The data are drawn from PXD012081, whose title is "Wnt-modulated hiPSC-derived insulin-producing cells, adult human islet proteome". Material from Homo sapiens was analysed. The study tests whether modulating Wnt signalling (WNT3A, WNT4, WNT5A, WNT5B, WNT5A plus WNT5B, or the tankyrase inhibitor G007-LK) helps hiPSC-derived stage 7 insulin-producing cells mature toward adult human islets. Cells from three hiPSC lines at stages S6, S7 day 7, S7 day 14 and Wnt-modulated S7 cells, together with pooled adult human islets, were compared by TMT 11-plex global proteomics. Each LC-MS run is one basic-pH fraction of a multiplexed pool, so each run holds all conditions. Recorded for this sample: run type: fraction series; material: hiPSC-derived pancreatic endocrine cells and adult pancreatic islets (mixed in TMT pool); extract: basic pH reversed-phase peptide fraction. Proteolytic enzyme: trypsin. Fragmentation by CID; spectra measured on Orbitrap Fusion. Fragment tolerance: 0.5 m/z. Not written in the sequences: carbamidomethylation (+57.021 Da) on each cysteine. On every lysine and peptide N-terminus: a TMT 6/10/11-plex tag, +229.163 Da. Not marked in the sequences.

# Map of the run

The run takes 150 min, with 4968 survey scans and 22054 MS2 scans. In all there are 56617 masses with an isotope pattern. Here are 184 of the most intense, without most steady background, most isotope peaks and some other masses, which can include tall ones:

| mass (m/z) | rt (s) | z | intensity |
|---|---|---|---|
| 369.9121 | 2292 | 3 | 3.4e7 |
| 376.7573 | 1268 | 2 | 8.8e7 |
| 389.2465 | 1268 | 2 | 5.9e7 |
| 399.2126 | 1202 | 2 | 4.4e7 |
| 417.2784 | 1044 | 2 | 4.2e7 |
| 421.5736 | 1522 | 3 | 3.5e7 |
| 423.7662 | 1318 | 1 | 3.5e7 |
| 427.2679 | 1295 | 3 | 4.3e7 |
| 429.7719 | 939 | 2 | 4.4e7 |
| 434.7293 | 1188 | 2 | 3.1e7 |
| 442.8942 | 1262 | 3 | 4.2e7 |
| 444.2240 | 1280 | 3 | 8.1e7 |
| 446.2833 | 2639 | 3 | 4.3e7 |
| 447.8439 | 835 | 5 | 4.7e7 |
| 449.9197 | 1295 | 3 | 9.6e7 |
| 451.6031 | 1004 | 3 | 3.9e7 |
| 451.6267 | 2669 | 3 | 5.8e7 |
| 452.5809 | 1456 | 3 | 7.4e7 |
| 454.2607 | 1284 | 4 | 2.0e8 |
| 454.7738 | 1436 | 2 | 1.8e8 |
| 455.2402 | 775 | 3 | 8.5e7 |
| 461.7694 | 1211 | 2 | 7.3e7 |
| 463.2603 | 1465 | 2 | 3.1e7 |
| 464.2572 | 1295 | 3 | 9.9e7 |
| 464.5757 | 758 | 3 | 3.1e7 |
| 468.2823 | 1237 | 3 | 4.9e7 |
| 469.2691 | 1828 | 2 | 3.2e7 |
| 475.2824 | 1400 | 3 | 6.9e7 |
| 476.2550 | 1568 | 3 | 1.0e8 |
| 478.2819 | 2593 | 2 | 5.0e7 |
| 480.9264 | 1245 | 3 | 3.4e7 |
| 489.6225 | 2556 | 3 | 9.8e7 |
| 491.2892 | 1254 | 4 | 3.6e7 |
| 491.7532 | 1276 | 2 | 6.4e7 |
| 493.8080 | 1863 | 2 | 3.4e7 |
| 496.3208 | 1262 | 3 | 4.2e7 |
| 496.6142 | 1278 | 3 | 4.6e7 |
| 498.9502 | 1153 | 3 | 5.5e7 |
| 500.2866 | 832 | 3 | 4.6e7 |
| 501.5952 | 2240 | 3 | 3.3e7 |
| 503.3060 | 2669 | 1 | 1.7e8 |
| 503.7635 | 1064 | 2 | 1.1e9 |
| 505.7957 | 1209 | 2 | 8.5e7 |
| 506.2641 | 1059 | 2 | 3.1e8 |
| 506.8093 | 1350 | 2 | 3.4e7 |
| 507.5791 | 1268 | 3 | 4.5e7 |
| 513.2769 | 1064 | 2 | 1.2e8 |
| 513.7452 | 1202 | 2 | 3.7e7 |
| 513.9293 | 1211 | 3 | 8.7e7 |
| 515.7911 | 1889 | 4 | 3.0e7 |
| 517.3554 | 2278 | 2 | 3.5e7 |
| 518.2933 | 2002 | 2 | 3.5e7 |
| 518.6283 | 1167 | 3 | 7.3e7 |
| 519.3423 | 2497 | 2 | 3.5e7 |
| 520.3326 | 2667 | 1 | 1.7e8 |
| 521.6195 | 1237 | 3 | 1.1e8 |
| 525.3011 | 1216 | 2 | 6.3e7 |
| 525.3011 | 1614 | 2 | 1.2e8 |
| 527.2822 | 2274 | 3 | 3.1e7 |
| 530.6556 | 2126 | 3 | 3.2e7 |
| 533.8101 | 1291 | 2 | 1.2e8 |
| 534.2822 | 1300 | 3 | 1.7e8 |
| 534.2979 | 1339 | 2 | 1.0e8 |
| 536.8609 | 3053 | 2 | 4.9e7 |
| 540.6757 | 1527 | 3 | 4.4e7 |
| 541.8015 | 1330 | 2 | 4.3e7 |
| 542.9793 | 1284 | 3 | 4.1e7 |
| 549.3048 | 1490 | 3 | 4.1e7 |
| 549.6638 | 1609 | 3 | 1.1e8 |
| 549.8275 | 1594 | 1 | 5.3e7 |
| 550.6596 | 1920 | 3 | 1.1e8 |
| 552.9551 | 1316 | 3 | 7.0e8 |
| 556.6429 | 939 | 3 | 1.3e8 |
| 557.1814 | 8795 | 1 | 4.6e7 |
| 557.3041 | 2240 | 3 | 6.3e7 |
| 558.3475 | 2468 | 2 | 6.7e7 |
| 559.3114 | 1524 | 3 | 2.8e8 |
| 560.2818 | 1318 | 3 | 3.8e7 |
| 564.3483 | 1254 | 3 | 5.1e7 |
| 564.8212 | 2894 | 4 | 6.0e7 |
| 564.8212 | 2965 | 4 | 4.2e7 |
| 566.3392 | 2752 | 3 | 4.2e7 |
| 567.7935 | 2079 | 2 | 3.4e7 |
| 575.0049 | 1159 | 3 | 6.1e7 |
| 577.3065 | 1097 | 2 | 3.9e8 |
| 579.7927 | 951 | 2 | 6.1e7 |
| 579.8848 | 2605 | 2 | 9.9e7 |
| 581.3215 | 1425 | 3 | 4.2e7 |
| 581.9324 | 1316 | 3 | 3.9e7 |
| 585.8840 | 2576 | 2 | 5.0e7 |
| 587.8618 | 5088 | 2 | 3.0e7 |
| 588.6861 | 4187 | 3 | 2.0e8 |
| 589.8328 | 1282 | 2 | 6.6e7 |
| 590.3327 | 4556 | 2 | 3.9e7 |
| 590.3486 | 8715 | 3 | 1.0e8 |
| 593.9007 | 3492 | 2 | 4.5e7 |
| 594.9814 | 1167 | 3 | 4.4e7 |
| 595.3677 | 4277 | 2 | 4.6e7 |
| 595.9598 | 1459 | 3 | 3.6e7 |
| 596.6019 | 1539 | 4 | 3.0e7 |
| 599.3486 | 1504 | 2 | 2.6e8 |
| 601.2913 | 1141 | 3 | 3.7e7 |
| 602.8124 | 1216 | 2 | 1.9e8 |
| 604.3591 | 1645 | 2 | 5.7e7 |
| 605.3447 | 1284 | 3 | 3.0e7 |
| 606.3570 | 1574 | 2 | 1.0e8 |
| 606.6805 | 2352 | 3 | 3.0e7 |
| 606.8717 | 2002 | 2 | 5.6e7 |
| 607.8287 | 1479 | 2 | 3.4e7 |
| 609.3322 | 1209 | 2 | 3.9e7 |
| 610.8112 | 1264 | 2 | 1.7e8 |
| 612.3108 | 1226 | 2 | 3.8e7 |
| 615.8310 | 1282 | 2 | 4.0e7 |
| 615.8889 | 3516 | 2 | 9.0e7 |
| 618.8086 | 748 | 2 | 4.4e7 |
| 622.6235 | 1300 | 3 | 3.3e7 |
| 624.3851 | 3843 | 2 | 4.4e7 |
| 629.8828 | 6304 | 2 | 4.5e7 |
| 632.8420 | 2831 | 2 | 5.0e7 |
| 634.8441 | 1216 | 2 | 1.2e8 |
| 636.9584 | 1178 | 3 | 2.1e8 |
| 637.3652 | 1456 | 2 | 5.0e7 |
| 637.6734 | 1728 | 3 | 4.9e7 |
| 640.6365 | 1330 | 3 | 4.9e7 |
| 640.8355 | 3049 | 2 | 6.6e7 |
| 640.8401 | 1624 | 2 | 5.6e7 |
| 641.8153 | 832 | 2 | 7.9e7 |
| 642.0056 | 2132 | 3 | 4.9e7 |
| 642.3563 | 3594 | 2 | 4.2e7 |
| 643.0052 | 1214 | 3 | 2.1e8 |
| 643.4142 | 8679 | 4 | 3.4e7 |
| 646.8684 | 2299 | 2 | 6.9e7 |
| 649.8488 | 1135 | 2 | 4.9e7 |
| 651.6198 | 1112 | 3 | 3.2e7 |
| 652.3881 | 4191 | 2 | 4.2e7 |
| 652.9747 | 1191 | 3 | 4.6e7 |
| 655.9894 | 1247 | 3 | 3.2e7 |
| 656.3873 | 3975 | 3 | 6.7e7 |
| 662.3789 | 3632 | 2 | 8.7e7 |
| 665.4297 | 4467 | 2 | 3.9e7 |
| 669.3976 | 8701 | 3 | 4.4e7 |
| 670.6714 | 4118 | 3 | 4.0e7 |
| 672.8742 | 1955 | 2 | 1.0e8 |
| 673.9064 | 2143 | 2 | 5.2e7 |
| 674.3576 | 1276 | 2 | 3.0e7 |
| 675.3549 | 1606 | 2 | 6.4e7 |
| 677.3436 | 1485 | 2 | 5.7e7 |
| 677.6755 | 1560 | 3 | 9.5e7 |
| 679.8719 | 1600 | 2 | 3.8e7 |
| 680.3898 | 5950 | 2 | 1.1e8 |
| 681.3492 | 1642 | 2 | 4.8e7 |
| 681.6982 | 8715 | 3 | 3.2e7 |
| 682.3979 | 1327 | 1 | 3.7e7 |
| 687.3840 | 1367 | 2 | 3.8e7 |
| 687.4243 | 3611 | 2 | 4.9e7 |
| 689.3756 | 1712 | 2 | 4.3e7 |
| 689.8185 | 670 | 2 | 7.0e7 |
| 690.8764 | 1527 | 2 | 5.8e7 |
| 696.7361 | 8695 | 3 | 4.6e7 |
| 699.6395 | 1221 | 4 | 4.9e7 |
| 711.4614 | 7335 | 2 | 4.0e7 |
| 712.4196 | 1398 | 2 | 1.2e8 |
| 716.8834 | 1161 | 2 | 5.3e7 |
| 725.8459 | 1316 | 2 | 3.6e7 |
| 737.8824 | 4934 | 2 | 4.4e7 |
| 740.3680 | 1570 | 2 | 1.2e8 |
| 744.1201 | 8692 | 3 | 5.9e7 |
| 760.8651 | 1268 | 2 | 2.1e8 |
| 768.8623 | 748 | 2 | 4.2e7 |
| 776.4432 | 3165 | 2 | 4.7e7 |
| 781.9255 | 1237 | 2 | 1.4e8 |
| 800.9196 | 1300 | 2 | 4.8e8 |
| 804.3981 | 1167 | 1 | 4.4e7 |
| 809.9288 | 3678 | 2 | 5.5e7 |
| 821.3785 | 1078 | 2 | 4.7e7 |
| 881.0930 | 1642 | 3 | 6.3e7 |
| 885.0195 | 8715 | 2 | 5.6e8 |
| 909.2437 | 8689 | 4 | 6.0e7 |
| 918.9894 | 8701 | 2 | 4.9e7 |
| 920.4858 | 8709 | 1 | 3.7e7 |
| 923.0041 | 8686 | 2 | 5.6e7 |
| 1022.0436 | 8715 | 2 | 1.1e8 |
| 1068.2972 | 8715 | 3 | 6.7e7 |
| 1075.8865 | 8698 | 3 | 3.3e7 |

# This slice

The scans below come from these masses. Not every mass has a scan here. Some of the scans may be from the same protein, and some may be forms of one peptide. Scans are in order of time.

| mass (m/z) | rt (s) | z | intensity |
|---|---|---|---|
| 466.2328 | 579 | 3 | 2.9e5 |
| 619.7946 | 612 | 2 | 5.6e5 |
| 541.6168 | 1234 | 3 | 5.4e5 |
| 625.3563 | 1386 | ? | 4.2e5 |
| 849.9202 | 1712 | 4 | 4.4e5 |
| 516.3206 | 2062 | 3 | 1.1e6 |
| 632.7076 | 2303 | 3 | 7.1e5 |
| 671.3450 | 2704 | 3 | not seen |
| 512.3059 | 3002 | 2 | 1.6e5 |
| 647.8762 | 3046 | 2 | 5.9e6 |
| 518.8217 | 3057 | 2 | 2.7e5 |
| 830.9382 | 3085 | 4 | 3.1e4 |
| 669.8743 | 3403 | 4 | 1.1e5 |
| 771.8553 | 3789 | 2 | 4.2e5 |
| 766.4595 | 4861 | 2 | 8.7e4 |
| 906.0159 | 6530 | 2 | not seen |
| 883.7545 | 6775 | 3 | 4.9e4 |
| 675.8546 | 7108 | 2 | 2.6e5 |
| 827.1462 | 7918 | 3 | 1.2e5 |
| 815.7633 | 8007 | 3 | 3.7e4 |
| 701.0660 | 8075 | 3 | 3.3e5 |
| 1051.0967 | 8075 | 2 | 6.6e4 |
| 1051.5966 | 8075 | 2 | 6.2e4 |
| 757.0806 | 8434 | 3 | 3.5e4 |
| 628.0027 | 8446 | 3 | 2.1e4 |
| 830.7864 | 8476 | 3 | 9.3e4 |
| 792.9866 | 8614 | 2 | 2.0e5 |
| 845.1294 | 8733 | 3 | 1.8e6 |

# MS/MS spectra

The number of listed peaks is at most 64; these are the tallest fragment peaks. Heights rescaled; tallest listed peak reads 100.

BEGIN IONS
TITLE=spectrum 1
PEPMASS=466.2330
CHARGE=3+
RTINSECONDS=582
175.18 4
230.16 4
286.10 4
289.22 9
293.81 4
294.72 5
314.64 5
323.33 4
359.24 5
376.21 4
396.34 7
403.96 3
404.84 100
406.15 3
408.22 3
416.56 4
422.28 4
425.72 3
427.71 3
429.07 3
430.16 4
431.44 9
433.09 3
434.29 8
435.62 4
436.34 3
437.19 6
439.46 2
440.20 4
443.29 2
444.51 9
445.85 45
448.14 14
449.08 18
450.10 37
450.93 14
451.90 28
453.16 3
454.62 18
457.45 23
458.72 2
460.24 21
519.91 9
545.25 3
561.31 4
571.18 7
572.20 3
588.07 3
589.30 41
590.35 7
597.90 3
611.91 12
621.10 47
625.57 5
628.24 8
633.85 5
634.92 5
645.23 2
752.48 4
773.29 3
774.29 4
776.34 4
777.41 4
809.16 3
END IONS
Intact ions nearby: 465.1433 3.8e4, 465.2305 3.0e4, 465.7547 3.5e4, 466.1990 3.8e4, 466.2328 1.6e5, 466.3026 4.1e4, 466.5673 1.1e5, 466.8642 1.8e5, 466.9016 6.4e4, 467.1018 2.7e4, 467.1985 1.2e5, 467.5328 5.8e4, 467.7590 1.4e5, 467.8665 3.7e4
Proposed peptide: ETEYGPCRR
Assignment confidence: firm, 99%
Source protein: Insulin-like growth factor-binding protein 3 (IGFBP3, P17936)
Marked peaks:
| m/z | ion |
|---|---|
| 175.18 | y1 |
| 645.23 | y5 |
| 404.84 | y6(2+) |
| 519.91 | y8(2+) |
| 359.24 | b1 |
| 589.30 | b3 |
| 752.48 | b4 |
| 611.91 | b8(2+) |
| 561.31 | a3 |
| 590.35 | b3 isotope |

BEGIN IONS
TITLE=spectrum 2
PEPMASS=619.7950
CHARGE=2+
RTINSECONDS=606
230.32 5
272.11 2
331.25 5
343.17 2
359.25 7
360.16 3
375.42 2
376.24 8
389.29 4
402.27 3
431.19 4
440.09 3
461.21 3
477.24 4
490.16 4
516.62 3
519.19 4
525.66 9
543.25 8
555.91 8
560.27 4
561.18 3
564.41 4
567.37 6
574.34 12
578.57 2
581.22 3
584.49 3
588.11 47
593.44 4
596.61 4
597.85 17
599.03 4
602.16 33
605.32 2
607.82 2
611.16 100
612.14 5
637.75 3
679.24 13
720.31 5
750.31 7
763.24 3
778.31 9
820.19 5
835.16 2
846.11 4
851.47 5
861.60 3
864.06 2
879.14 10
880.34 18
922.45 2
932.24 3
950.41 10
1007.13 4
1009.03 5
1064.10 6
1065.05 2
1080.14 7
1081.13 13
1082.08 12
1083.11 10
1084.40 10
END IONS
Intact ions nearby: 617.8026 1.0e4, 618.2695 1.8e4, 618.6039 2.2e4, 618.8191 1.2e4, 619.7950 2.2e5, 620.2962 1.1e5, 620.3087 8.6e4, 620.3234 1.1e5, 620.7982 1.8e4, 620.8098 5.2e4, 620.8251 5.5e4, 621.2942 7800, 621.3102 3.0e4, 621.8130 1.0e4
Proposed peptide: ECCVTAGGR
Assignment confidence: firm, 99%
Source protein: U3 small nucleolar RNA-interacting protein 2 (RRP9, O43818)
Marked peaks:
| m/z | ion |
|---|---|
| 461.21 | y5 |
| 560.27 | y6 |
| 720.31 | y7 |
| 880.34 | y8 |
| 359.25 | b1 |
| 519.19 | b2 |
| 679.24 | b3 |
| 778.31 | b4 |
| 950.41 | b6 |
| 343.17 | y4-NH3 |
| 543.25 | y6-NH3 |
| 331.25 | a1 |
| 750.31 | a4 |
| 922.45 | a6 |
| 611.16 | parent-H2O(2+) |

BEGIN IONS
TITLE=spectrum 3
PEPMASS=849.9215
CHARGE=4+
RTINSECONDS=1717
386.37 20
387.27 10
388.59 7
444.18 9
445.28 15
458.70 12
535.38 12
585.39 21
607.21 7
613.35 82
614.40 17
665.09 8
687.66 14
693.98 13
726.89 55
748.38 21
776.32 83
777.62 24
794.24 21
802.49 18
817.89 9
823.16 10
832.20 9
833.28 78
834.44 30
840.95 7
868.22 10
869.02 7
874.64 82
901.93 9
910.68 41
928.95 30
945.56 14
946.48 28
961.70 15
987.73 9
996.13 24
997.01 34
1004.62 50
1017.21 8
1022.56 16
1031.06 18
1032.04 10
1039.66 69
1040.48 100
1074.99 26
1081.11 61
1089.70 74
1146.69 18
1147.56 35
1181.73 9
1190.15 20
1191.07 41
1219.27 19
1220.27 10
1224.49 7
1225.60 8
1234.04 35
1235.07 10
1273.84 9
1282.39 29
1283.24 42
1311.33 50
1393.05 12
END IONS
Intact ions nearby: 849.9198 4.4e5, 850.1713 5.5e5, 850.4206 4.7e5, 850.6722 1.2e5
Proposed peptide: TGGPAYGPSSDVSTASETESEKREEPNR
Assignment confidence: firm, 99%
Source protein: RNA-binding protein FXR2 (FXR2, P51116)
Marked peaks:
| m/z | ion |
|---|---|
| 386.37 | y3 |
| 802.49 | y11(2+) |
| 910.68 | y13(2+) |
| 1040.48 | y16(2+) |
| 693.98 | y16(3+) |
| 1089.70 | y17(2+) |
| 726.89 | y17(3+) |
| 1147.56 | y18(2+) |
| 1191.07 | y19(2+) |
| 794.24 | y19(3+) |
| 1234.04 | y20(2+) |
| 823.16 | y20(3+) |
| 1282.39 | y21(2+) |
| 1311.33 | y22(2+) |
| 874.64 | y22(3+) |
| 1393.05 | y23(2+) |
| 928.95 | y23(3+) |
| 445.28 | b3 |
| 613.35 | b5 |
| 776.32 | b6 |
| 388.59 | b6(2+) |
| 961.70 | b24(3+) |
| 1004.62 | b25(3+) |
| 1074.99 | b27(3+) |
| 1181.73 | y19-H2O(2+) |
| 748.38 | a6 |
| 833.28 | b7 or b16(2+) |
| 614.40 | b5 isotope |

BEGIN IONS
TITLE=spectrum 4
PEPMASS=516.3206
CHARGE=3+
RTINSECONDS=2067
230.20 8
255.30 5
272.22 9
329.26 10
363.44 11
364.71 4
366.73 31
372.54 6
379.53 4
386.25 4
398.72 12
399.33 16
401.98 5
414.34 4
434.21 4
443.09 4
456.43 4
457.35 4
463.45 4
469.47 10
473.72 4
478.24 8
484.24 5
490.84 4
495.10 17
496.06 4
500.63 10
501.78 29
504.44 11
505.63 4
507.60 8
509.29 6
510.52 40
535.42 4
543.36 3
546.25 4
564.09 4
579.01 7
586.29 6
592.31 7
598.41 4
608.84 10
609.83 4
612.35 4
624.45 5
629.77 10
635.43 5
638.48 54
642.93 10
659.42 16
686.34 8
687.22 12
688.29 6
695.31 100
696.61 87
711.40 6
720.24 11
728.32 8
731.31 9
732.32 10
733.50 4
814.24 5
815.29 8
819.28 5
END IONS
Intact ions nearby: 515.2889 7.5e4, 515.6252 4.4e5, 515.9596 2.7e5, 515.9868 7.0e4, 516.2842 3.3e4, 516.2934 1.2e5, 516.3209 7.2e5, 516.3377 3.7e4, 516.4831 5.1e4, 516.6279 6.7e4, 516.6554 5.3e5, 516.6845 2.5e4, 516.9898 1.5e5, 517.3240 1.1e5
Proposed peptide: TFNQVVKPR
Assignment confidence: firm, 99%
Source protein: G-patch domain and KOW motifs-containing protein (GPKOW, Q92917)
Marked peaks:
| m/z | ion |
|---|---|
| 272.22 | y2 |
| 728.32 | y4 |
| 364.71 | y4(2+) |
| 414.34 | y5(2+) |
| 535.42 | y7(2+) |
| 608.84 | y8(2+) |
| 592.31 | b3 |
| 720.24 | b4 |
| 819.28 | b5 |
| 638.48 | b7(2+) |
| 687.22 | b8(2+) |
| 510.52 | parent-H2O(3+) |

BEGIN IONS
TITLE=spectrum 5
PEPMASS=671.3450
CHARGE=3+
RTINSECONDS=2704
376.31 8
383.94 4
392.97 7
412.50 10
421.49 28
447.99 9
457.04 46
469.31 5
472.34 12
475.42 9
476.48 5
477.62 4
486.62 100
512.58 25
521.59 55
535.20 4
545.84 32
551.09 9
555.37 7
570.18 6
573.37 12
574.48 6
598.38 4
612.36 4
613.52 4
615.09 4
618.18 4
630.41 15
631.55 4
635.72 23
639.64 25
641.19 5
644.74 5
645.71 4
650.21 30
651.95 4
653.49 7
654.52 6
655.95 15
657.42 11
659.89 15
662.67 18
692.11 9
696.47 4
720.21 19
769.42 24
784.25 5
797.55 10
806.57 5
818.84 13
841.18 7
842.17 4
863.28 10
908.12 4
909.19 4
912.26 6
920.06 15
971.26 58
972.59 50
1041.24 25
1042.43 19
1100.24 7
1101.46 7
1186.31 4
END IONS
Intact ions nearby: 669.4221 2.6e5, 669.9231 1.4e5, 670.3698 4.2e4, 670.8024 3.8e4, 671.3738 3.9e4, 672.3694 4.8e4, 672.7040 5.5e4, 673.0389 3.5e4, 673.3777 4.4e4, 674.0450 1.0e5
Proposed peptide: GGGATGPGGAEPGEDTALLR
Assignment confidence: good, 90%
Source protein: Histone-lysine N-methyltransferase 2B (KMT2B, Q9UMN6)
Marked peaks:
| m/z | ion |
|---|---|
| 971.26 | y9 |
| 486.62 | y9(2+) |
| 551.09 | y10(2+) |
| 615.09 | y12(2+) |
| 692.11 | y14(2+) |
| 630.41 | b6 |
| 457.04 | b10(2+) |
| 521.59 | b11(2+) |
| 598.38 | b13(2+) |
| 662.67 | b14(2+) |
| 612.36 | b6-H2O |
| 447.99 | b10-H2O(2+) |
| 472.34 | y4 or b4 |
| 573.37 | y5 or b5 |
| 720.21 | b15(2+) or y15(2+) |
| 797.55 | b17-H2O(2+) or y17-H2O(2+) |
| 863.28 | b18(2+) or y19(2+) |
| 631.55 | b6 isotope |

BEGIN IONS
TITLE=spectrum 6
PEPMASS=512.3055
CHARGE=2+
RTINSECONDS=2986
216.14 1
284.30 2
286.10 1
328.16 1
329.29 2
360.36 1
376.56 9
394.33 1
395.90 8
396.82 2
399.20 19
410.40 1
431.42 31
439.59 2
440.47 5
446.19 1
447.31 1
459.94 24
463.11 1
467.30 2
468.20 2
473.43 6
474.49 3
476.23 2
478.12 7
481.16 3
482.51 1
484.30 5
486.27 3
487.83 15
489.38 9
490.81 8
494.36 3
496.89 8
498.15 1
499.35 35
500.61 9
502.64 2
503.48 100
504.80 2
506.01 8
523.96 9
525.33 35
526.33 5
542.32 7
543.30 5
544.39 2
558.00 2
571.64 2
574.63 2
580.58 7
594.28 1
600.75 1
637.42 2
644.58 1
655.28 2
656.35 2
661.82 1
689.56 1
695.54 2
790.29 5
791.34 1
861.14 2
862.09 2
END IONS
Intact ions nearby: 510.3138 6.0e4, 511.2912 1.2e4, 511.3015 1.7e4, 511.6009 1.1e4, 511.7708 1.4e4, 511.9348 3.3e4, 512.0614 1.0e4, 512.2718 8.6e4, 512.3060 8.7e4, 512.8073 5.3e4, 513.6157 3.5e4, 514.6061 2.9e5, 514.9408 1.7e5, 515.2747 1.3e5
Proposed peptide: VPVPPAAGS
Assignment confidence: tentative, 40%
Competing matches: none of these [tentative, 60%]
Source protein: U3 small nucleolar RNA-interacting protein 2 (RRP9, O43818), if the peptide is right
Marked peaks:
| m/z | ion |
|---|---|
| 499.35 | y6 |
| 695.54 | y8 |
| 525.33 | b3 |
| 790.29 | b6 |
| 481.16 | y6-H2O |
| 503.48 | parent-H2O(2+) |
| 526.33 | b3 isotope |
| 791.34 | b6 isotope |

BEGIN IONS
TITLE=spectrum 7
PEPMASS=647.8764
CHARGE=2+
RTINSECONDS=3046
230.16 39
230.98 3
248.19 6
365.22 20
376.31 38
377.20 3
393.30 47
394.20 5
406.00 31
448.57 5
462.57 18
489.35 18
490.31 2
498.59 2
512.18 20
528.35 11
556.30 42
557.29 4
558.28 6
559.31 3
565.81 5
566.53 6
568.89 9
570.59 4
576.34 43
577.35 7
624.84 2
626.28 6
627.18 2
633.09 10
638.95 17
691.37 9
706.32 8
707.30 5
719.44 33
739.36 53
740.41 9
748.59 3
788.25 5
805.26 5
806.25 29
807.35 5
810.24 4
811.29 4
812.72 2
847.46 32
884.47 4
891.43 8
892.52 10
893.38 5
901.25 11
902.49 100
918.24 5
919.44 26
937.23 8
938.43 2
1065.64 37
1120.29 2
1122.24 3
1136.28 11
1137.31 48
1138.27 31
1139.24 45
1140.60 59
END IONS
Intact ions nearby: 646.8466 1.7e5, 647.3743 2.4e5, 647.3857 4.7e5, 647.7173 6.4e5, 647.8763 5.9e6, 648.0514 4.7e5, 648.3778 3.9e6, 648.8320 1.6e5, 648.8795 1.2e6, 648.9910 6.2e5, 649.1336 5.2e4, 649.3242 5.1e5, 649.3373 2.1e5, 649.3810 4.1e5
Proposed peptide: M[Oxidation]LSGERK
Assignment confidence: speculative, 25%
Competing matches: M[Oxidation]LSDLNK [speculative, 15%]; M[Oxidation]LSDNLK [speculative, 15%]; none of these [tentative, 45%]
Marked peaks, assuming the first:
| m/z | ion |
|---|---|
| 376.31 | y1 |
| 919.44 | b6 |
| 902.49 | b6-NH3 |
| 891.43 | a6 |
| 638.95 | parent-H2O(2+) |

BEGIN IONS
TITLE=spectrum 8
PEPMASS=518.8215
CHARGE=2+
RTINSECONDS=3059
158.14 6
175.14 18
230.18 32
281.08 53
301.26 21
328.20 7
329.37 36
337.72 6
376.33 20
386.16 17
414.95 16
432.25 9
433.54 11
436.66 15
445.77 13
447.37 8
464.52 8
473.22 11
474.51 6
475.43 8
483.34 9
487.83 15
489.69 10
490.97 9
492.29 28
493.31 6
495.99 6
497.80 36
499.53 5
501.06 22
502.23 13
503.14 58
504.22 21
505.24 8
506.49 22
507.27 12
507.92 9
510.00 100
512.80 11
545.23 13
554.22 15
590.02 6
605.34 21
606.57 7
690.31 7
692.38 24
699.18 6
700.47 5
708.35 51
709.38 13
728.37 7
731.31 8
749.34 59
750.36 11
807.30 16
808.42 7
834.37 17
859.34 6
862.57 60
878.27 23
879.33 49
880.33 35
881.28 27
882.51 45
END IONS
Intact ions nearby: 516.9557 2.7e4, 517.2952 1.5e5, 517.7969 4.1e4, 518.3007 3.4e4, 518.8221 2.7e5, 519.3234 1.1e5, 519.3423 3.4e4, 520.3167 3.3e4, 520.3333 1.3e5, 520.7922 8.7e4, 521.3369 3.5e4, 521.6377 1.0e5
Proposed peptide: VYLSGLR
Assignment confidence: firm, 99%
Source protein: STE20-related kinase adapter protein alpha (STRADA, Q7RTN6)
Marked peaks:
| m/z | ion |
|---|---|
| 175.14 | y1 |
| 432.25 | y4 |
| 545.23 | y5 |
| 708.35 | y6 |
| 329.37 | b1 |
| 492.29 | b2 |
| 605.34 | b3 |
| 692.38 | b4 |
| 749.34 | b5 |
| 862.57 | b6 |
| 158.14 | y1-NH3 |
| 328.20 | y3-NH3 |
| 690.31 | y6-H2O |
| 731.31 | b5-H2O |
| 301.26 | a1 |
| 510.00 | parent-H2O(2+) |
| 493.31 | b2 isotope |
| 709.38 | y6 isotope |
| 750.36 | b5 isotope |

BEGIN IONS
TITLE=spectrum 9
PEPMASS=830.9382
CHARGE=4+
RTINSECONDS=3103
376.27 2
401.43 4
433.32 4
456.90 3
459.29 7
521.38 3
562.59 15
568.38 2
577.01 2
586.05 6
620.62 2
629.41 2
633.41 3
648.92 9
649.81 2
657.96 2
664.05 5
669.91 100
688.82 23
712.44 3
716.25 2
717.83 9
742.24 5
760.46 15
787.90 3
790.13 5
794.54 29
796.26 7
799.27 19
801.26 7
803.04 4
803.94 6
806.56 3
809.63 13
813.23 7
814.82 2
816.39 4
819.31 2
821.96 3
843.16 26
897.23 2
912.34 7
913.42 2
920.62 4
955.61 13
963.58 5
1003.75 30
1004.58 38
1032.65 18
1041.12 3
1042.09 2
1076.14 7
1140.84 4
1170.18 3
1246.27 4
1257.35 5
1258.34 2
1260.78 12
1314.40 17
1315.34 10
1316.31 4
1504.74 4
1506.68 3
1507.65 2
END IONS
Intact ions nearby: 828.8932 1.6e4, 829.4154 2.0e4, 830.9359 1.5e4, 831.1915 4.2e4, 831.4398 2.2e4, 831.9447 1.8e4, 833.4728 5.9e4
Proposed peptide: TQPGEGLEESGPPQPGGKEDAPAAEGK
Assignment confidence: firm, 99%
Source protein: Glutamate-rich protein 5 (ERICH5, Q6P6B1)
Marked peaks:
| m/z | ion |
|---|---|
| 376.27 | y1 |
| 433.32 | y2 |
| 633.41 | y4 |
| 801.26 | y6 |
| 794.54 | y12(2+) |
| 843.16 | y13(2+) |
| 955.61 | y15(2+) |
| 1003.75 | y16(2+) |
| 669.91 | y16(3+) |
| 1032.65 | y17(2+) |
| 688.82 | y17(3+) |
| 1076.14 | y18(2+) |
| 717.83 | y18(3+) |
| 459.29 | b2 |
| 742.24 | b5 |
| 799.27 | b6 |
| 912.34 | b7 |
| 1257.35 | b10 |
| 1314.40 | b11 |
| 1260.78 | b21(2+) |
| 809.63 | b14-H2O(2+) |
| 913.42 | b7 isotope |
| 1258.34 | b10 isotope |
| 1315.34 | b11 isotope |

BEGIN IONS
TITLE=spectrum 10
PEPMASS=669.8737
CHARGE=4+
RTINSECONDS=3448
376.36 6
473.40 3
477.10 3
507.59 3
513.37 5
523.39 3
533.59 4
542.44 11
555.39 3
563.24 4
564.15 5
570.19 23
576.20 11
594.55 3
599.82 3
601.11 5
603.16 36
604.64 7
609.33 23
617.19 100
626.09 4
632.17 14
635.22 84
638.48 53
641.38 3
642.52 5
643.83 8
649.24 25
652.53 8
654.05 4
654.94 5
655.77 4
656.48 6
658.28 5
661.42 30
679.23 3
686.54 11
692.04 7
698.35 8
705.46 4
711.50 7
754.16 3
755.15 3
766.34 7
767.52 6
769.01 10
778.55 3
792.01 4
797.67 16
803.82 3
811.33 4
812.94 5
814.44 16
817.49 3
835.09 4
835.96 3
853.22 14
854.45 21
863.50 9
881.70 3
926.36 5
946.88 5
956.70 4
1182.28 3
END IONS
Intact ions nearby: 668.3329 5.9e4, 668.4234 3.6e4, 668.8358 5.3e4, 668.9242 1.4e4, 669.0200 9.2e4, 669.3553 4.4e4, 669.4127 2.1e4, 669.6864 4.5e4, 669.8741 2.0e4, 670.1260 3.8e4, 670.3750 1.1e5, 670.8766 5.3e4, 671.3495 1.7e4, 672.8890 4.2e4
Proposed peptide: GRKEPGVPASVSTVSYGELER
Assignment confidence: firm, 99%
Source protein: Isoform 2 of Myosin-14 (MYH14, Q7Z406-2)
Marked peaks:
| m/z | ion |
|---|---|
| 603.16 | y5 |
| 766.34 | y6 |
| 853.22 | y7 |
| 542.44 | b6(2+) |
| 769.01 | b11(2+) |
| 863.50 | b13(2+) |
| 797.67 | y15(2+) or y20(3+) |
| 854.45 | b13-NH3(2+) or b13-H2O(2+) |

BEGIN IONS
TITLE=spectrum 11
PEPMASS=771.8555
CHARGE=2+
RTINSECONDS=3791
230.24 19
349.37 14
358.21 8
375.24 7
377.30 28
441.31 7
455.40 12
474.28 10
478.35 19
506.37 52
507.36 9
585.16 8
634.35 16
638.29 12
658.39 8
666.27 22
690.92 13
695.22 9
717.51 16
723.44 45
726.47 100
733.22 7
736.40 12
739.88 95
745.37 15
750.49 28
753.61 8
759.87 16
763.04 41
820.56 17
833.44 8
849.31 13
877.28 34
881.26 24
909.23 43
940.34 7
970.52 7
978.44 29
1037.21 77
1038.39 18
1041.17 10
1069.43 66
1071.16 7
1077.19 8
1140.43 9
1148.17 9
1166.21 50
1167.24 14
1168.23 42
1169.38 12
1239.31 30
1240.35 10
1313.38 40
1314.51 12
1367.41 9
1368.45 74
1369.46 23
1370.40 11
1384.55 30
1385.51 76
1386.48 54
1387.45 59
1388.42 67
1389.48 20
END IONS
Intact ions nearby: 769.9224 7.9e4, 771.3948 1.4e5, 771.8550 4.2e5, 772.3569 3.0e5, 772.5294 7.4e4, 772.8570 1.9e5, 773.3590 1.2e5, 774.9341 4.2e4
Proposed peptide: FECGWCVAER
Assignment confidence: firm, 99%
Source protein: Plexin-A1 (PLXNA1, Q9UIW2)
Marked peaks:
| m/z | ion |
|---|---|
| 375.24 | y3 |
| 474.28 | y4 |
| 634.35 | y5 |
| 877.28 | y7 |
| 1037.21 | y8 |
| 1166.21 | y9 |
| 377.30 | b1 |
| 506.37 | b2 |
| 666.27 | b3 |
| 723.44 | b4 |
| 909.23 | b5 |
| 1069.43 | b6 |
| 1168.23 | b7 |
| 1239.31 | b8 |
| 1368.45 | b9 |
| 478.35 | a2 |
| 638.29 | a3 |
| 695.22 | a4 |
| 881.26 | a5 |
| 1140.43 | a7 |
| 763.04 | parent-H2O(2+) |
| 507.36 | b2 isotope |
| 1038.39 | y8 isotope |
| 1167.24 | y9 isotope |
| 1169.38 | b7 isotope |
| 1240.35 | b8 isotope |
| 1369.46 | b9 isotope |

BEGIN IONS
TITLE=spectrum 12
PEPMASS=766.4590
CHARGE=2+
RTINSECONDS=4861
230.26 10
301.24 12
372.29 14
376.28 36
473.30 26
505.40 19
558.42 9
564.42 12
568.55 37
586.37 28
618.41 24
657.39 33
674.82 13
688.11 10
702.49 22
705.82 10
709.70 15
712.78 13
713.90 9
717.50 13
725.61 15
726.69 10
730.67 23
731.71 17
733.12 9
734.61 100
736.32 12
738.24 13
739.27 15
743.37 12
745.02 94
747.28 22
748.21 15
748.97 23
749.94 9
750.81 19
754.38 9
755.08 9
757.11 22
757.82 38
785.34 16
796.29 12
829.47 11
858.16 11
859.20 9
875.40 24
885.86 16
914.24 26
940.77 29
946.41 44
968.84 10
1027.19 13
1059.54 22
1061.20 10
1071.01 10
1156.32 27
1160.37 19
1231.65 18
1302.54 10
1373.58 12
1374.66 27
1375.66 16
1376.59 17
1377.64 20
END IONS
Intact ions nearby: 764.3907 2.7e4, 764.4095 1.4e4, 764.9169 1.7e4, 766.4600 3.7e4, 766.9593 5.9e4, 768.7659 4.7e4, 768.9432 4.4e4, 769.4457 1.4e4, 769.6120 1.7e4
Proposed peptide: AATLAQELEK
Assignment confidence: firm, 99%
Source protein: Structural maintenance of chromosomes protein 1A (SMC1A, Q14683)
Marked peaks:
| m/z | ion |
|---|---|
| 376.28 | y1 |
| 505.40 | y2 |
| 618.41 | y3 |
| 747.28 | y4 |
| 875.40 | y5 |
| 946.41 | y6 |
| 1059.54 | y7 |
| 1231.65 | y9 |
| 301.24 | b1 |
| 372.29 | b2 |
| 473.30 | b3 |
| 586.37 | b4 |
| 657.39 | b5 |
| 785.34 | b6 |
| 914.24 | b7 |
| 558.42 | a4 |

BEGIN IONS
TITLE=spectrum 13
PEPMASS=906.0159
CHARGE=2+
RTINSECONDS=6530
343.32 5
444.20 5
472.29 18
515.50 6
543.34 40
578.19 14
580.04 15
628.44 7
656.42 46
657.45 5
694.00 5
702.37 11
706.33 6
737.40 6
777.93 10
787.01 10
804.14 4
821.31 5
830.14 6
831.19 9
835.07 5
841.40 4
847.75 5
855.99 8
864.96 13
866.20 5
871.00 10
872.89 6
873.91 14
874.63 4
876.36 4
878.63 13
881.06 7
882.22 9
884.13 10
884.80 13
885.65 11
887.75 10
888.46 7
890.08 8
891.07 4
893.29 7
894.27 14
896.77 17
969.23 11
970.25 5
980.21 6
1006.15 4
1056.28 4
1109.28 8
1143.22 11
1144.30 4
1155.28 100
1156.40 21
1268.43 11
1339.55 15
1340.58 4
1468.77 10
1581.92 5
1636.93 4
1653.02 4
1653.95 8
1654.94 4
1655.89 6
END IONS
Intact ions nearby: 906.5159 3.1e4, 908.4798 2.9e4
Proposed peptide: LEALPQVESQVAAAR
Assignment confidence: firm, 99%
Source protein: Lysine-specific demethylase 5A (KDM5A, P29375)
Marked peaks:
| m/z | ion |
|---|---|
| 702.37 | y7 |
| 578.19 | y11(2+) |
| 1468.77 | y14 |
| 343.32 | b1 |
| 472.29 | b2 |
| 543.34 | b3 |
| 656.42 | b4 |
| 1636.93 | b14 |
| 444.20 | a2 |
| 628.44 | a4 |
| 896.77 | parent-H2O(2+) |
| 657.45 | b4 isotope |

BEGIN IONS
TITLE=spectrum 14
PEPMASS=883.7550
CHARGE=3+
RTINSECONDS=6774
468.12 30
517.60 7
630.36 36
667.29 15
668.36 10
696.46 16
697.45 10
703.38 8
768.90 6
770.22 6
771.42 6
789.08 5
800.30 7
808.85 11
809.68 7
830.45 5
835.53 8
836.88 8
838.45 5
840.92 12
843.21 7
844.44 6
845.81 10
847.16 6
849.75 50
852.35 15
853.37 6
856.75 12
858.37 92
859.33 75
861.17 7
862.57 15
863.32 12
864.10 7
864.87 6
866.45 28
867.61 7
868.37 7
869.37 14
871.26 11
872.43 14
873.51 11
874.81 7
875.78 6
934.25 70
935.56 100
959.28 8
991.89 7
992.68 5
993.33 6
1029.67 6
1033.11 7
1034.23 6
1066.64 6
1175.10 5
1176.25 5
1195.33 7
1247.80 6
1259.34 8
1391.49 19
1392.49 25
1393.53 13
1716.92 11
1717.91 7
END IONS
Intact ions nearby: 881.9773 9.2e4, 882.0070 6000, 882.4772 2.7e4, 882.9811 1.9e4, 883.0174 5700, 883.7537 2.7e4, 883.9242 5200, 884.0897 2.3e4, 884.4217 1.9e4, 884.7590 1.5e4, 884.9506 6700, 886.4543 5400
Proposed peptide: LDEDGEASEDTPQVPGLGSGGFSR
Assignment confidence: good, 90%
Source protein: Histone-lysine N-methyltransferase 2B (KMT2B, Q9UMN6)
Marked peaks:
| m/z | ion |
|---|---|
| 667.29 | y7 |
| 934.25 | y10 |
| 468.12 | y10(2+) |
| 845.81 | y17(2+) |
| 959.28 | b7 |
| 1391.49 | b11 |
| 696.46 | b11(2+) |
| 808.85 | b13(2+) |
| 858.37 | b14(2+) |
| 935.56 | b16(2+) |
| 991.89 | b17(2+) |
| 836.88 | y17-H2O(2+) |
| 872.43 | y18-H2O(2+) |

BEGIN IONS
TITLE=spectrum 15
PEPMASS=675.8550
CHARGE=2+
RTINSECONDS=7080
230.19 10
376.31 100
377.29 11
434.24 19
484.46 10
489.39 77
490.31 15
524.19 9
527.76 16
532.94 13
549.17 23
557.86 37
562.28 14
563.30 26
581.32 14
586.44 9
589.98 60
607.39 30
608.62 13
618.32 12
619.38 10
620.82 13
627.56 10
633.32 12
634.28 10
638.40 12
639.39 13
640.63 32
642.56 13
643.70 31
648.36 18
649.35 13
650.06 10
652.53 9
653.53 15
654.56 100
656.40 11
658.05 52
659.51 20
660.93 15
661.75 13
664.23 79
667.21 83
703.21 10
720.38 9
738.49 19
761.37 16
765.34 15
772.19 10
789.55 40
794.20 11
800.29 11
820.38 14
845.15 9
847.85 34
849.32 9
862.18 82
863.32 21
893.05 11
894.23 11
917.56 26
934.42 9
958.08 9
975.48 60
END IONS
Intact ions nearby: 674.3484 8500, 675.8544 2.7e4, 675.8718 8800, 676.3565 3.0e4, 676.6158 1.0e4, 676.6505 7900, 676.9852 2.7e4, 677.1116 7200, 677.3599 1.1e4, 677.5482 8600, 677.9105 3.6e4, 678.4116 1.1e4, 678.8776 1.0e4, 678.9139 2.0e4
Proposed peptide: GM[Oxidation]EEPGEK
Assignment confidence: tentative, 45%
Competing matches: none of these [tentative, 55%]
Source protein: Nesprin-2 (SYNE2, Q8WXH0), if the peptide is right
Marked peaks:
| m/z | ion |
|---|---|
| 376.31 | y1 |
| 562.28 | y3 |
| 659.51 | y4 |
| 917.56 | y6 |
| 532.94 | y7(2+) |
| 434.24 | b2 |
| 563.30 | b3 |
| 789.55 | b5 |
| 975.48 | b7 |
| 667.21 | parent-H2O(2+) |
| 377.29 | y1 isotope |

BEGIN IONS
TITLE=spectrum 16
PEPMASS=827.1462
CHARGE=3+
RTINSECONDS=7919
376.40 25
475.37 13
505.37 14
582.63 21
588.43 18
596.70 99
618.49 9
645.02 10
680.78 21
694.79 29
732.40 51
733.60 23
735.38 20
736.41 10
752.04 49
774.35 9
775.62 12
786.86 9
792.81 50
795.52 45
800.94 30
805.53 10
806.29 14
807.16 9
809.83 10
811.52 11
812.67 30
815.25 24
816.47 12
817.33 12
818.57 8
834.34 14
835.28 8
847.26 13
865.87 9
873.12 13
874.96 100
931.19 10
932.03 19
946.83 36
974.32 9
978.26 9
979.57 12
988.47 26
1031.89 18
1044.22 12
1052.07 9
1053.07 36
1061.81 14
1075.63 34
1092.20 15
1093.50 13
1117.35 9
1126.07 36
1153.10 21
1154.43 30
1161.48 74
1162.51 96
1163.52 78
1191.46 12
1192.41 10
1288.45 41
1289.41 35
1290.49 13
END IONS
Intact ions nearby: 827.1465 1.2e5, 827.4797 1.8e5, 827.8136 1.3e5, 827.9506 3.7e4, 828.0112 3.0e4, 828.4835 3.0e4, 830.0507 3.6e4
Proposed peptide: TSGIFVKPVNMDNLEK
Assignment confidence: firm, 99%
Source protein: Exostosin-like 2 (EXTL2, Q9UBQ6)
Marked peaks:
| m/z | ion |
|---|---|
| 505.37 | y2 |
| 618.49 | y3 |
| 732.40 | y4 |
| 847.26 | y5 |
| 978.26 | y6 |
| 1288.45 | y9 |
| 873.12 | y11(2+) |
| 946.83 | y12(2+) |
| 1031.89 | y14(2+) |
| 588.43 | b4 |
| 735.38 | b5 |
| 834.34 | b6 |
| 694.79 | b9(2+) |
| 874.96 | b12(2+) |
| 988.47 | b14(2+) |
| 1053.07 | b15(2+) |
| 596.70 | y8(2+) or b7(2+) |
| 645.02 | b8(2+) or y9(2+) |
| 1191.46 | y8 or b7 |
| 733.60 | y4 isotope |
| 736.41 | b5 isotope |
| 835.28 | b6 isotope |
| 1289.41 | y9 isotope |

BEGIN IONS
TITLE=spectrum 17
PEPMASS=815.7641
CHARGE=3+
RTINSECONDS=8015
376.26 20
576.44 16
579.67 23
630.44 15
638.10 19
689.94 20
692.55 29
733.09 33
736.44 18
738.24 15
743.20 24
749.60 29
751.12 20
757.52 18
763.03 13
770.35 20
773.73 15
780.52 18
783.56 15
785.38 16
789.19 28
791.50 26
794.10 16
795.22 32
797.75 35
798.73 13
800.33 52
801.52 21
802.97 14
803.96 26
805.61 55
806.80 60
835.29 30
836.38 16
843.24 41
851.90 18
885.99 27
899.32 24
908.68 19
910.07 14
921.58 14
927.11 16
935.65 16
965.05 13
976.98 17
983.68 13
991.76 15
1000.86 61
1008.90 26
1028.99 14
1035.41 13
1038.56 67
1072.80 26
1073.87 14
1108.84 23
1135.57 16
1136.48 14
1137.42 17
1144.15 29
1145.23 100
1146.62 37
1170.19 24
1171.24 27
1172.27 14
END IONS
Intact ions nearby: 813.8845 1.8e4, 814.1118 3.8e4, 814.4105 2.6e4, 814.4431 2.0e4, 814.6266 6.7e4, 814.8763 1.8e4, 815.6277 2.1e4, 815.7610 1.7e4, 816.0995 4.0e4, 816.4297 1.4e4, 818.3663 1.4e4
Proposed peptide: AESLIGVYPEQGDCVISK with a sodium ion in place of a proton (+21.982 Da); the site is not settled
Assignment confidence: good, 90%
Source protein: Structural maintenance of chromosomes protein 1A (SMC1A, Q14683)
Marked peaks:
| m/z | ion |
|---|---|
| 376.26 | y1 |
| 835.29 | y5 |
| 692.55 | y10(2+) |
| 773.73 | y11(2+) |
| 851.90 | y13(2+) |
| 908.68 | y14(2+) |
| 965.05 | y15(2+) |
| 1072.80 | y17(2+) |
| 743.20 | b5 |
| 800.33 | b6 |
| 899.32 | b7 |
| 805.61 | b13(2+) |
| 885.99 | b14(2+) |
| 991.76 | b16(2+) |
| 1035.41 | b17(2+) |
| 801.52 | b6 isotope |
| 836.38 | y5 isotope |

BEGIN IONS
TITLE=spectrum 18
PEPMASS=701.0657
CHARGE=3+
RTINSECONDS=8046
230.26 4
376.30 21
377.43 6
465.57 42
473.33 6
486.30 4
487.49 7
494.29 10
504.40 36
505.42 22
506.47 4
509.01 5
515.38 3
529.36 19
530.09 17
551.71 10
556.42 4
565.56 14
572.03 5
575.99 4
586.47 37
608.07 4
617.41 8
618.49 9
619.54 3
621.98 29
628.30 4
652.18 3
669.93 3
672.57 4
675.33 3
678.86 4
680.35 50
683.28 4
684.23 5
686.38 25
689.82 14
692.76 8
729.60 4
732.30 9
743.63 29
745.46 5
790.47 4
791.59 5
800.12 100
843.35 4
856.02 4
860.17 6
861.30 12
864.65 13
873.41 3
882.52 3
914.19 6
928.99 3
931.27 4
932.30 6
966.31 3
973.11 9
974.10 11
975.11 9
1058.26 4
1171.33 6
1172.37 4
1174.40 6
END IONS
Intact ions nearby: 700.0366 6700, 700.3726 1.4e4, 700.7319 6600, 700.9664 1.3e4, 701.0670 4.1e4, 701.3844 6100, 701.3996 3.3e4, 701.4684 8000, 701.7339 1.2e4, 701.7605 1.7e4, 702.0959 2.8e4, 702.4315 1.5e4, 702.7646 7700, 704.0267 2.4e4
Proposed peptide: WTQVNQAIADQLQK
Assignment confidence: good, 90%
Source protein: Nesprin-2 (SYNE2, Q8WXH0)
Marked peaks:
| m/z | ion |
|---|---|
| 376.30 | y1 |
| 504.40 | y2 |
| 617.41 | y3 |
| 745.46 | y4 |
| 529.36 | b7(2+) |
| 678.86 | b10(2+) |
| 486.30 | y2-H2O |
| 628.30 | b3-NH3 |
| 377.43 | y1 isotope |

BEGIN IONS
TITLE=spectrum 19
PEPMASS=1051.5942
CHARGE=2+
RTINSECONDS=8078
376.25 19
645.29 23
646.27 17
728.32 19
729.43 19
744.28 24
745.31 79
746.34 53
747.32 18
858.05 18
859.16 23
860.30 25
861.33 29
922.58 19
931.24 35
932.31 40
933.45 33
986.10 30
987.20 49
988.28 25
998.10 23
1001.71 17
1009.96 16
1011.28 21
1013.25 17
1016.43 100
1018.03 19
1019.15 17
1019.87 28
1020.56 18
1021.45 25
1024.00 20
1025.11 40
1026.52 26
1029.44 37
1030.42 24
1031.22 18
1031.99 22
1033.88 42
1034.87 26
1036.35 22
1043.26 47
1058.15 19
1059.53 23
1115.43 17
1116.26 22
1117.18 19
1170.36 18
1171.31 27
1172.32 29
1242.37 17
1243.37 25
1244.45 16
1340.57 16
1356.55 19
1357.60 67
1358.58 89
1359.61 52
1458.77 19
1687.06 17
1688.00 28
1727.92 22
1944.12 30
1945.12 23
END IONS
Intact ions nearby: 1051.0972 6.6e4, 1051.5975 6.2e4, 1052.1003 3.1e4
Proposed peptide: WTQVN[Deamidated]QAIADQLQK
Assignment confidence: tentative, 45%
Competing matches: WTQVNQAIADQLQK with an M+1 precursor [speculative, 25%]; WTQVNQ[Deamidated]AIADQLQK [speculative, 15%]
A deamidated peptide is hard to tell from a heavier isotope of the unmodified one.
Source protein: Nesprin-2 (SYNE2, Q8WXH0)
Marked peaks, assuming the first:
| m/z | ion |
|---|---|
| 376.25 | y1 |
| 745.31 | y4 |
| 860.30 | y5 |
| 931.24 | y6 |
| 1115.43 | y8 |
| 1243.37 | y9 |
| 1358.58 | y10 |
| 645.29 | b3 |
| 744.28 | b4 |
| 859.16 | b5 |
| 987.20 | b6 |
| 1058.15 | b7 |
| 1171.31 | b8 |
| 1242.37 | b9 |
| 1357.60 | b10 |
| 728.32 | y4-NH3 |
| 1340.57 | y10-H2O or b10-NH3 |
| 1043.26 | parent-NH3(2+) |
| 988.28 | b6 isotope |
| 1244.45 | y9 isotope |
| 1359.61 | y10 isotope |

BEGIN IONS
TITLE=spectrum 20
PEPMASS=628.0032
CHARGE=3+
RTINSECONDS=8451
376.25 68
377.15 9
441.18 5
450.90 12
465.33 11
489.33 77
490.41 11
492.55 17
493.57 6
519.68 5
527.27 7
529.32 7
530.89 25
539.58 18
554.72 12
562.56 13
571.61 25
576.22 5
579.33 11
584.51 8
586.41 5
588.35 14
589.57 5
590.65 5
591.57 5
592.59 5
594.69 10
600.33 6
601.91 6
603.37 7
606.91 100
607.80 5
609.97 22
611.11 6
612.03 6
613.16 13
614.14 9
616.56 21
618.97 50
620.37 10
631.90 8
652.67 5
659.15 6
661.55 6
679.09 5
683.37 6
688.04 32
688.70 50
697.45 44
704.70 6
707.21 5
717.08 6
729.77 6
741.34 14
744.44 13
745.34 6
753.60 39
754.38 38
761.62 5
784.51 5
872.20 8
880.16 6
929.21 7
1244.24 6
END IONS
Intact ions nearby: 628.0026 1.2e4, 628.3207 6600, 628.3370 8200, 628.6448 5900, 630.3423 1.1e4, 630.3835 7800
Proposed peptide: IWGSAQGMDSMLK
Assignment confidence: firm, 99%
Source protein: Chromodomain Y-like protein (CDYL, Q9Y232)
Marked peaks:
| m/z | ion |
|---|---|
| 376.25 | y1 |
| 489.33 | y2 |
| 620.37 | y3 |
| 529.32 | b2 |
| 586.41 | b3 |
| 744.44 | b5 |
| 465.33 | b7(2+) |
| 530.89 | b8(2+) |
| 588.35 | b9(2+) |
| 631.90 | b10(2+) |
| 697.45 | b11(2+) |
| 753.60 | b12(2+) |
| 603.37 | y3-NH3 |
| 579.33 | b9-H2O(2+) |
| 688.70 | b11-H2O(2+) |
| 377.15 | y1 isotope |
| 490.41 | y2 isotope |
| 745.34 | b5 isotope |

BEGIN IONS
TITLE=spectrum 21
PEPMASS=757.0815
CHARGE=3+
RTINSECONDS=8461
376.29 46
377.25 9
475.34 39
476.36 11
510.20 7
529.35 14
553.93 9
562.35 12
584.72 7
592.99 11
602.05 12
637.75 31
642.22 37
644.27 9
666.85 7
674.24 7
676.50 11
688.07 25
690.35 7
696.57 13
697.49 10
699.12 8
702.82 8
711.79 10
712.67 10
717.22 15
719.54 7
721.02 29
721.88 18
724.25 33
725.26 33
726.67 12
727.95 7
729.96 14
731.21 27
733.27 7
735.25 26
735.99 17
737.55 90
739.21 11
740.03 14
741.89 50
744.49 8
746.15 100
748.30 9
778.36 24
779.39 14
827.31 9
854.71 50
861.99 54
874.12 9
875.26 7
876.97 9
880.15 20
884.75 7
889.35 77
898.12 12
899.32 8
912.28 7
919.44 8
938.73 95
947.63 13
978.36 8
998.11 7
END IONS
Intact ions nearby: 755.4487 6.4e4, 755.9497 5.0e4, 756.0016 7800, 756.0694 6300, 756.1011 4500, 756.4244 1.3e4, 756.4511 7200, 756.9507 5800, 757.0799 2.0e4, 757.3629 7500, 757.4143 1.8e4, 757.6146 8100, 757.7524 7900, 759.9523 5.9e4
Proposed peptide: DLAENFVTTATVDTSVK
Assignment confidence: good, 90%
Source protein: Signal-induced proliferation-associated 1-like protein 2 (SIPA1L2, Q9P2F8)
Marked peaks:
| m/z | ion |
|---|---|
| 376.29 | y1 |
| 475.34 | y2 |
| 562.35 | y3 |
| 778.36 | y5 |
| 529.35 | b3 |
| 919.44 | b6 |
| 854.71 | b14(2+) |
| 947.63 | b16(2+) |
| 666.85 | y11-H2O(2+) |
| 602.05 | b9-H2O(2+) |
| 688.07 | b11-H2O(2+) |
| 737.55 | b12-H2O(2+) |
| 938.73 | b16-H2O(2+) |
| 377.25 | y1 isotope |
| 476.36 | y2 isotope |
| 779.39 | y5 isotope |

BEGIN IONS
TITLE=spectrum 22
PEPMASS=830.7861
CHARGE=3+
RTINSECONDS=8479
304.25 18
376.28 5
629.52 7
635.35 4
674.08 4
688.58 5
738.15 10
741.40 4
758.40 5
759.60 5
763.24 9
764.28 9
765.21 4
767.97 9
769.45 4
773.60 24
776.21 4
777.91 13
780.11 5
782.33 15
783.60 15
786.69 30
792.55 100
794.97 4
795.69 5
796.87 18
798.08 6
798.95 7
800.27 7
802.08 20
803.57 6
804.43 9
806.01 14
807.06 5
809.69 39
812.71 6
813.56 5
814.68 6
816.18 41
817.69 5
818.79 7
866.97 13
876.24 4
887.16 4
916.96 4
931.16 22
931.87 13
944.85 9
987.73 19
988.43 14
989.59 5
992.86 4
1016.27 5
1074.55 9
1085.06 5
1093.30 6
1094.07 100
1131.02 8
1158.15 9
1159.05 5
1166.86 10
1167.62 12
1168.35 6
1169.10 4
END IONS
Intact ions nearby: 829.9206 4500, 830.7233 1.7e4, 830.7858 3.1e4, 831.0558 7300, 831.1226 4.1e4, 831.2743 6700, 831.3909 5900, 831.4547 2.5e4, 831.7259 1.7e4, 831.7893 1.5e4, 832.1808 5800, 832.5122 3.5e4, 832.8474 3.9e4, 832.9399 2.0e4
Proposed peptide: LYEQLLQKEEELPDER
Assignment confidence: firm, 99%
Source protein: Phospholipase DDHD1 (DDHD1, Q8NEL9)
Marked peaks:
| m/z | ion |
|---|---|
| 304.25 | y2 |
| 629.52 | y5 |
| 758.40 | y6 |
| 1074.55 | y15(2+) |
| 635.35 | b3 |
| 763.24 | b4 |
| 738.15 | b8(2+) |
| 866.97 | b10(2+) |
| 931.87 | b11(2+) |
| 988.43 | b12(2+) |
| 1094.07 | b14(2+) |
| 741.40 | y6-NH3 |

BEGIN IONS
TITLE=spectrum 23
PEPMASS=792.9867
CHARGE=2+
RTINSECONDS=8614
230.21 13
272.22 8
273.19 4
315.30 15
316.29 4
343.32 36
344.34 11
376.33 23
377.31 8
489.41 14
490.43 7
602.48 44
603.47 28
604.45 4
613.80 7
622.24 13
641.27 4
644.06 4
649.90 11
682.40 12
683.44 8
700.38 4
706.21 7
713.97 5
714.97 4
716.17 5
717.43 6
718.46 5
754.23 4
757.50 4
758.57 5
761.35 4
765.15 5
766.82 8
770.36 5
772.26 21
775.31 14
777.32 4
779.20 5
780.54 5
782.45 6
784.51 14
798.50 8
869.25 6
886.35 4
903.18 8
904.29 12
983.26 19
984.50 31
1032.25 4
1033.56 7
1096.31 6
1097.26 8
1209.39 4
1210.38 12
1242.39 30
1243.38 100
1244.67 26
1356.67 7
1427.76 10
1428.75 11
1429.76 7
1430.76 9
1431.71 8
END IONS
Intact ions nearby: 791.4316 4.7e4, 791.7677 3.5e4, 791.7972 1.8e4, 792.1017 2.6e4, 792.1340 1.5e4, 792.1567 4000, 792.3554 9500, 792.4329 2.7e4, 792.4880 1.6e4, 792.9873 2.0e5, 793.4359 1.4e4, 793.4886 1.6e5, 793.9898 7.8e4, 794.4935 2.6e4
Proposed peptide: LPLEDADIIK
Assignment confidence: firm, 99%
Source protein: Rho guanine nucleotide exchange factor 17 (ARHGEF17, Q96PE2)
Marked peaks:
| m/z | ion |
|---|---|
| 376.33 | y1 |
| 489.41 | y2 |
| 602.48 | y3 |
| 717.43 | y4 |
| 622.24 | y9(2+) |
| 343.32 | b1 |
| 682.40 | b4 |
| 315.30 | a1 |
| 377.31 | y1 isotope |

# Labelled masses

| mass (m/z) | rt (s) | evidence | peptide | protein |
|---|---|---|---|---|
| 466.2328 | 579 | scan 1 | ETEYGPCRR | IGFBP3 |
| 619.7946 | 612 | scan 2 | ECCVTAGGR | RRP9 |
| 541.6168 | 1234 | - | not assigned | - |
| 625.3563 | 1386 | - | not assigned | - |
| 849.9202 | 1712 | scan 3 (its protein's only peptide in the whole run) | TGGPAYGPSSDVSTASETESEKREEPNR | FXR2 (rests on one peptide) |
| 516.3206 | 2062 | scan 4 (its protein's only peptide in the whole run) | TFNQVVKPR | GPKOW (rests on one peptide) |
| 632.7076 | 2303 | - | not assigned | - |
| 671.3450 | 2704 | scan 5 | GGGATGPGGAEPGEDTALLR | KMT2B |
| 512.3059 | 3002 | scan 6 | VPVPPAAGS (only a guess) | RRP9, if the peptide is right |
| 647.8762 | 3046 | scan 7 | M[Oxidation]LSGERK (only a guess) | - |
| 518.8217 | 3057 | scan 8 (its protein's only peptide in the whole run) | VYLSGLR | STRADA (rests on one peptide) |
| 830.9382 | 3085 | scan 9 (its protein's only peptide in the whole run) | TQPGEGLEESGPPQPGGKEDAPAAEGK | ERICH5 (rests on one peptide) |
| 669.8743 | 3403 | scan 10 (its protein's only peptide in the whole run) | GRKEPGVPASVSTVSYGELER | MYH14 (rests on one peptide) |
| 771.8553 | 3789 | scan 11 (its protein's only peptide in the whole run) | FECGWCVAER | PLXNA1 (rests on one peptide) |
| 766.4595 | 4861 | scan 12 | AATLAQELEK | SMC1A |
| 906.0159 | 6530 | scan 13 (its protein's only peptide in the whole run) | LEALPQVESQVAAAR | KDM5A (rests on one peptide) |
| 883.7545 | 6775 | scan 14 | LDEDGEASEDTPQVPGLGSGGFSR | KMT2B |
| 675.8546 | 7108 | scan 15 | GM[Oxidation]EEPGEK (only a guess) | SYNE2, if the peptide is right |
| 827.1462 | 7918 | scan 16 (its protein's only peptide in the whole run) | TSGIFVKPVNMDNLEK | EXTL2 (rests on one peptide) |
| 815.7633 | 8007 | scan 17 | AESLIGVYPEQGDCVISK with a sodium ion in place of a proton (+21.982 Da) (unlocalised) | SMC1A |
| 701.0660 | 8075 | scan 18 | WTQVNQAIADQLQK | SYNE2 |
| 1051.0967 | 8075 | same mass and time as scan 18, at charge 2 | WTQVNQAIADQLQK | SYNE2 |
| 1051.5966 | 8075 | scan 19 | WTQVN[Deamidated]QAIADQLQK (uncertain) | SYNE2 |
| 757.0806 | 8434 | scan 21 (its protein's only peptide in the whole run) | DLAENFVTTATVDTSVK | SIPA1L2 (rests on one peptide) |
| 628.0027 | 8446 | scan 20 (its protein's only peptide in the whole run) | IWGSAQGMDSMLK | CDYL (rests on one peptide) |
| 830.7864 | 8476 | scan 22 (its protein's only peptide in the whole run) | LYEQLLQKEEELPDER | DDHD1 (rests on one peptide) |
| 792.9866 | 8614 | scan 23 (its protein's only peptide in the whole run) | LPLEDADIIK | ARHGEF17 (rests on one peptide) |
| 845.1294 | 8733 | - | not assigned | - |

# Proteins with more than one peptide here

- Scans 5 and 14: 2 peptides of Histone-lysine N-methyltransferase 2B (KMT2B, Q9UMN6). These scans cover residues 50-69 and 2300-2323 of its 2715 residues.
- Scans 12 and 17: 2 peptides of Structural maintenance of chromosomes protein 1A (SMC1A, Q14683). These scans cover residues 386-395 and 1197-1214 of its 1233 residues.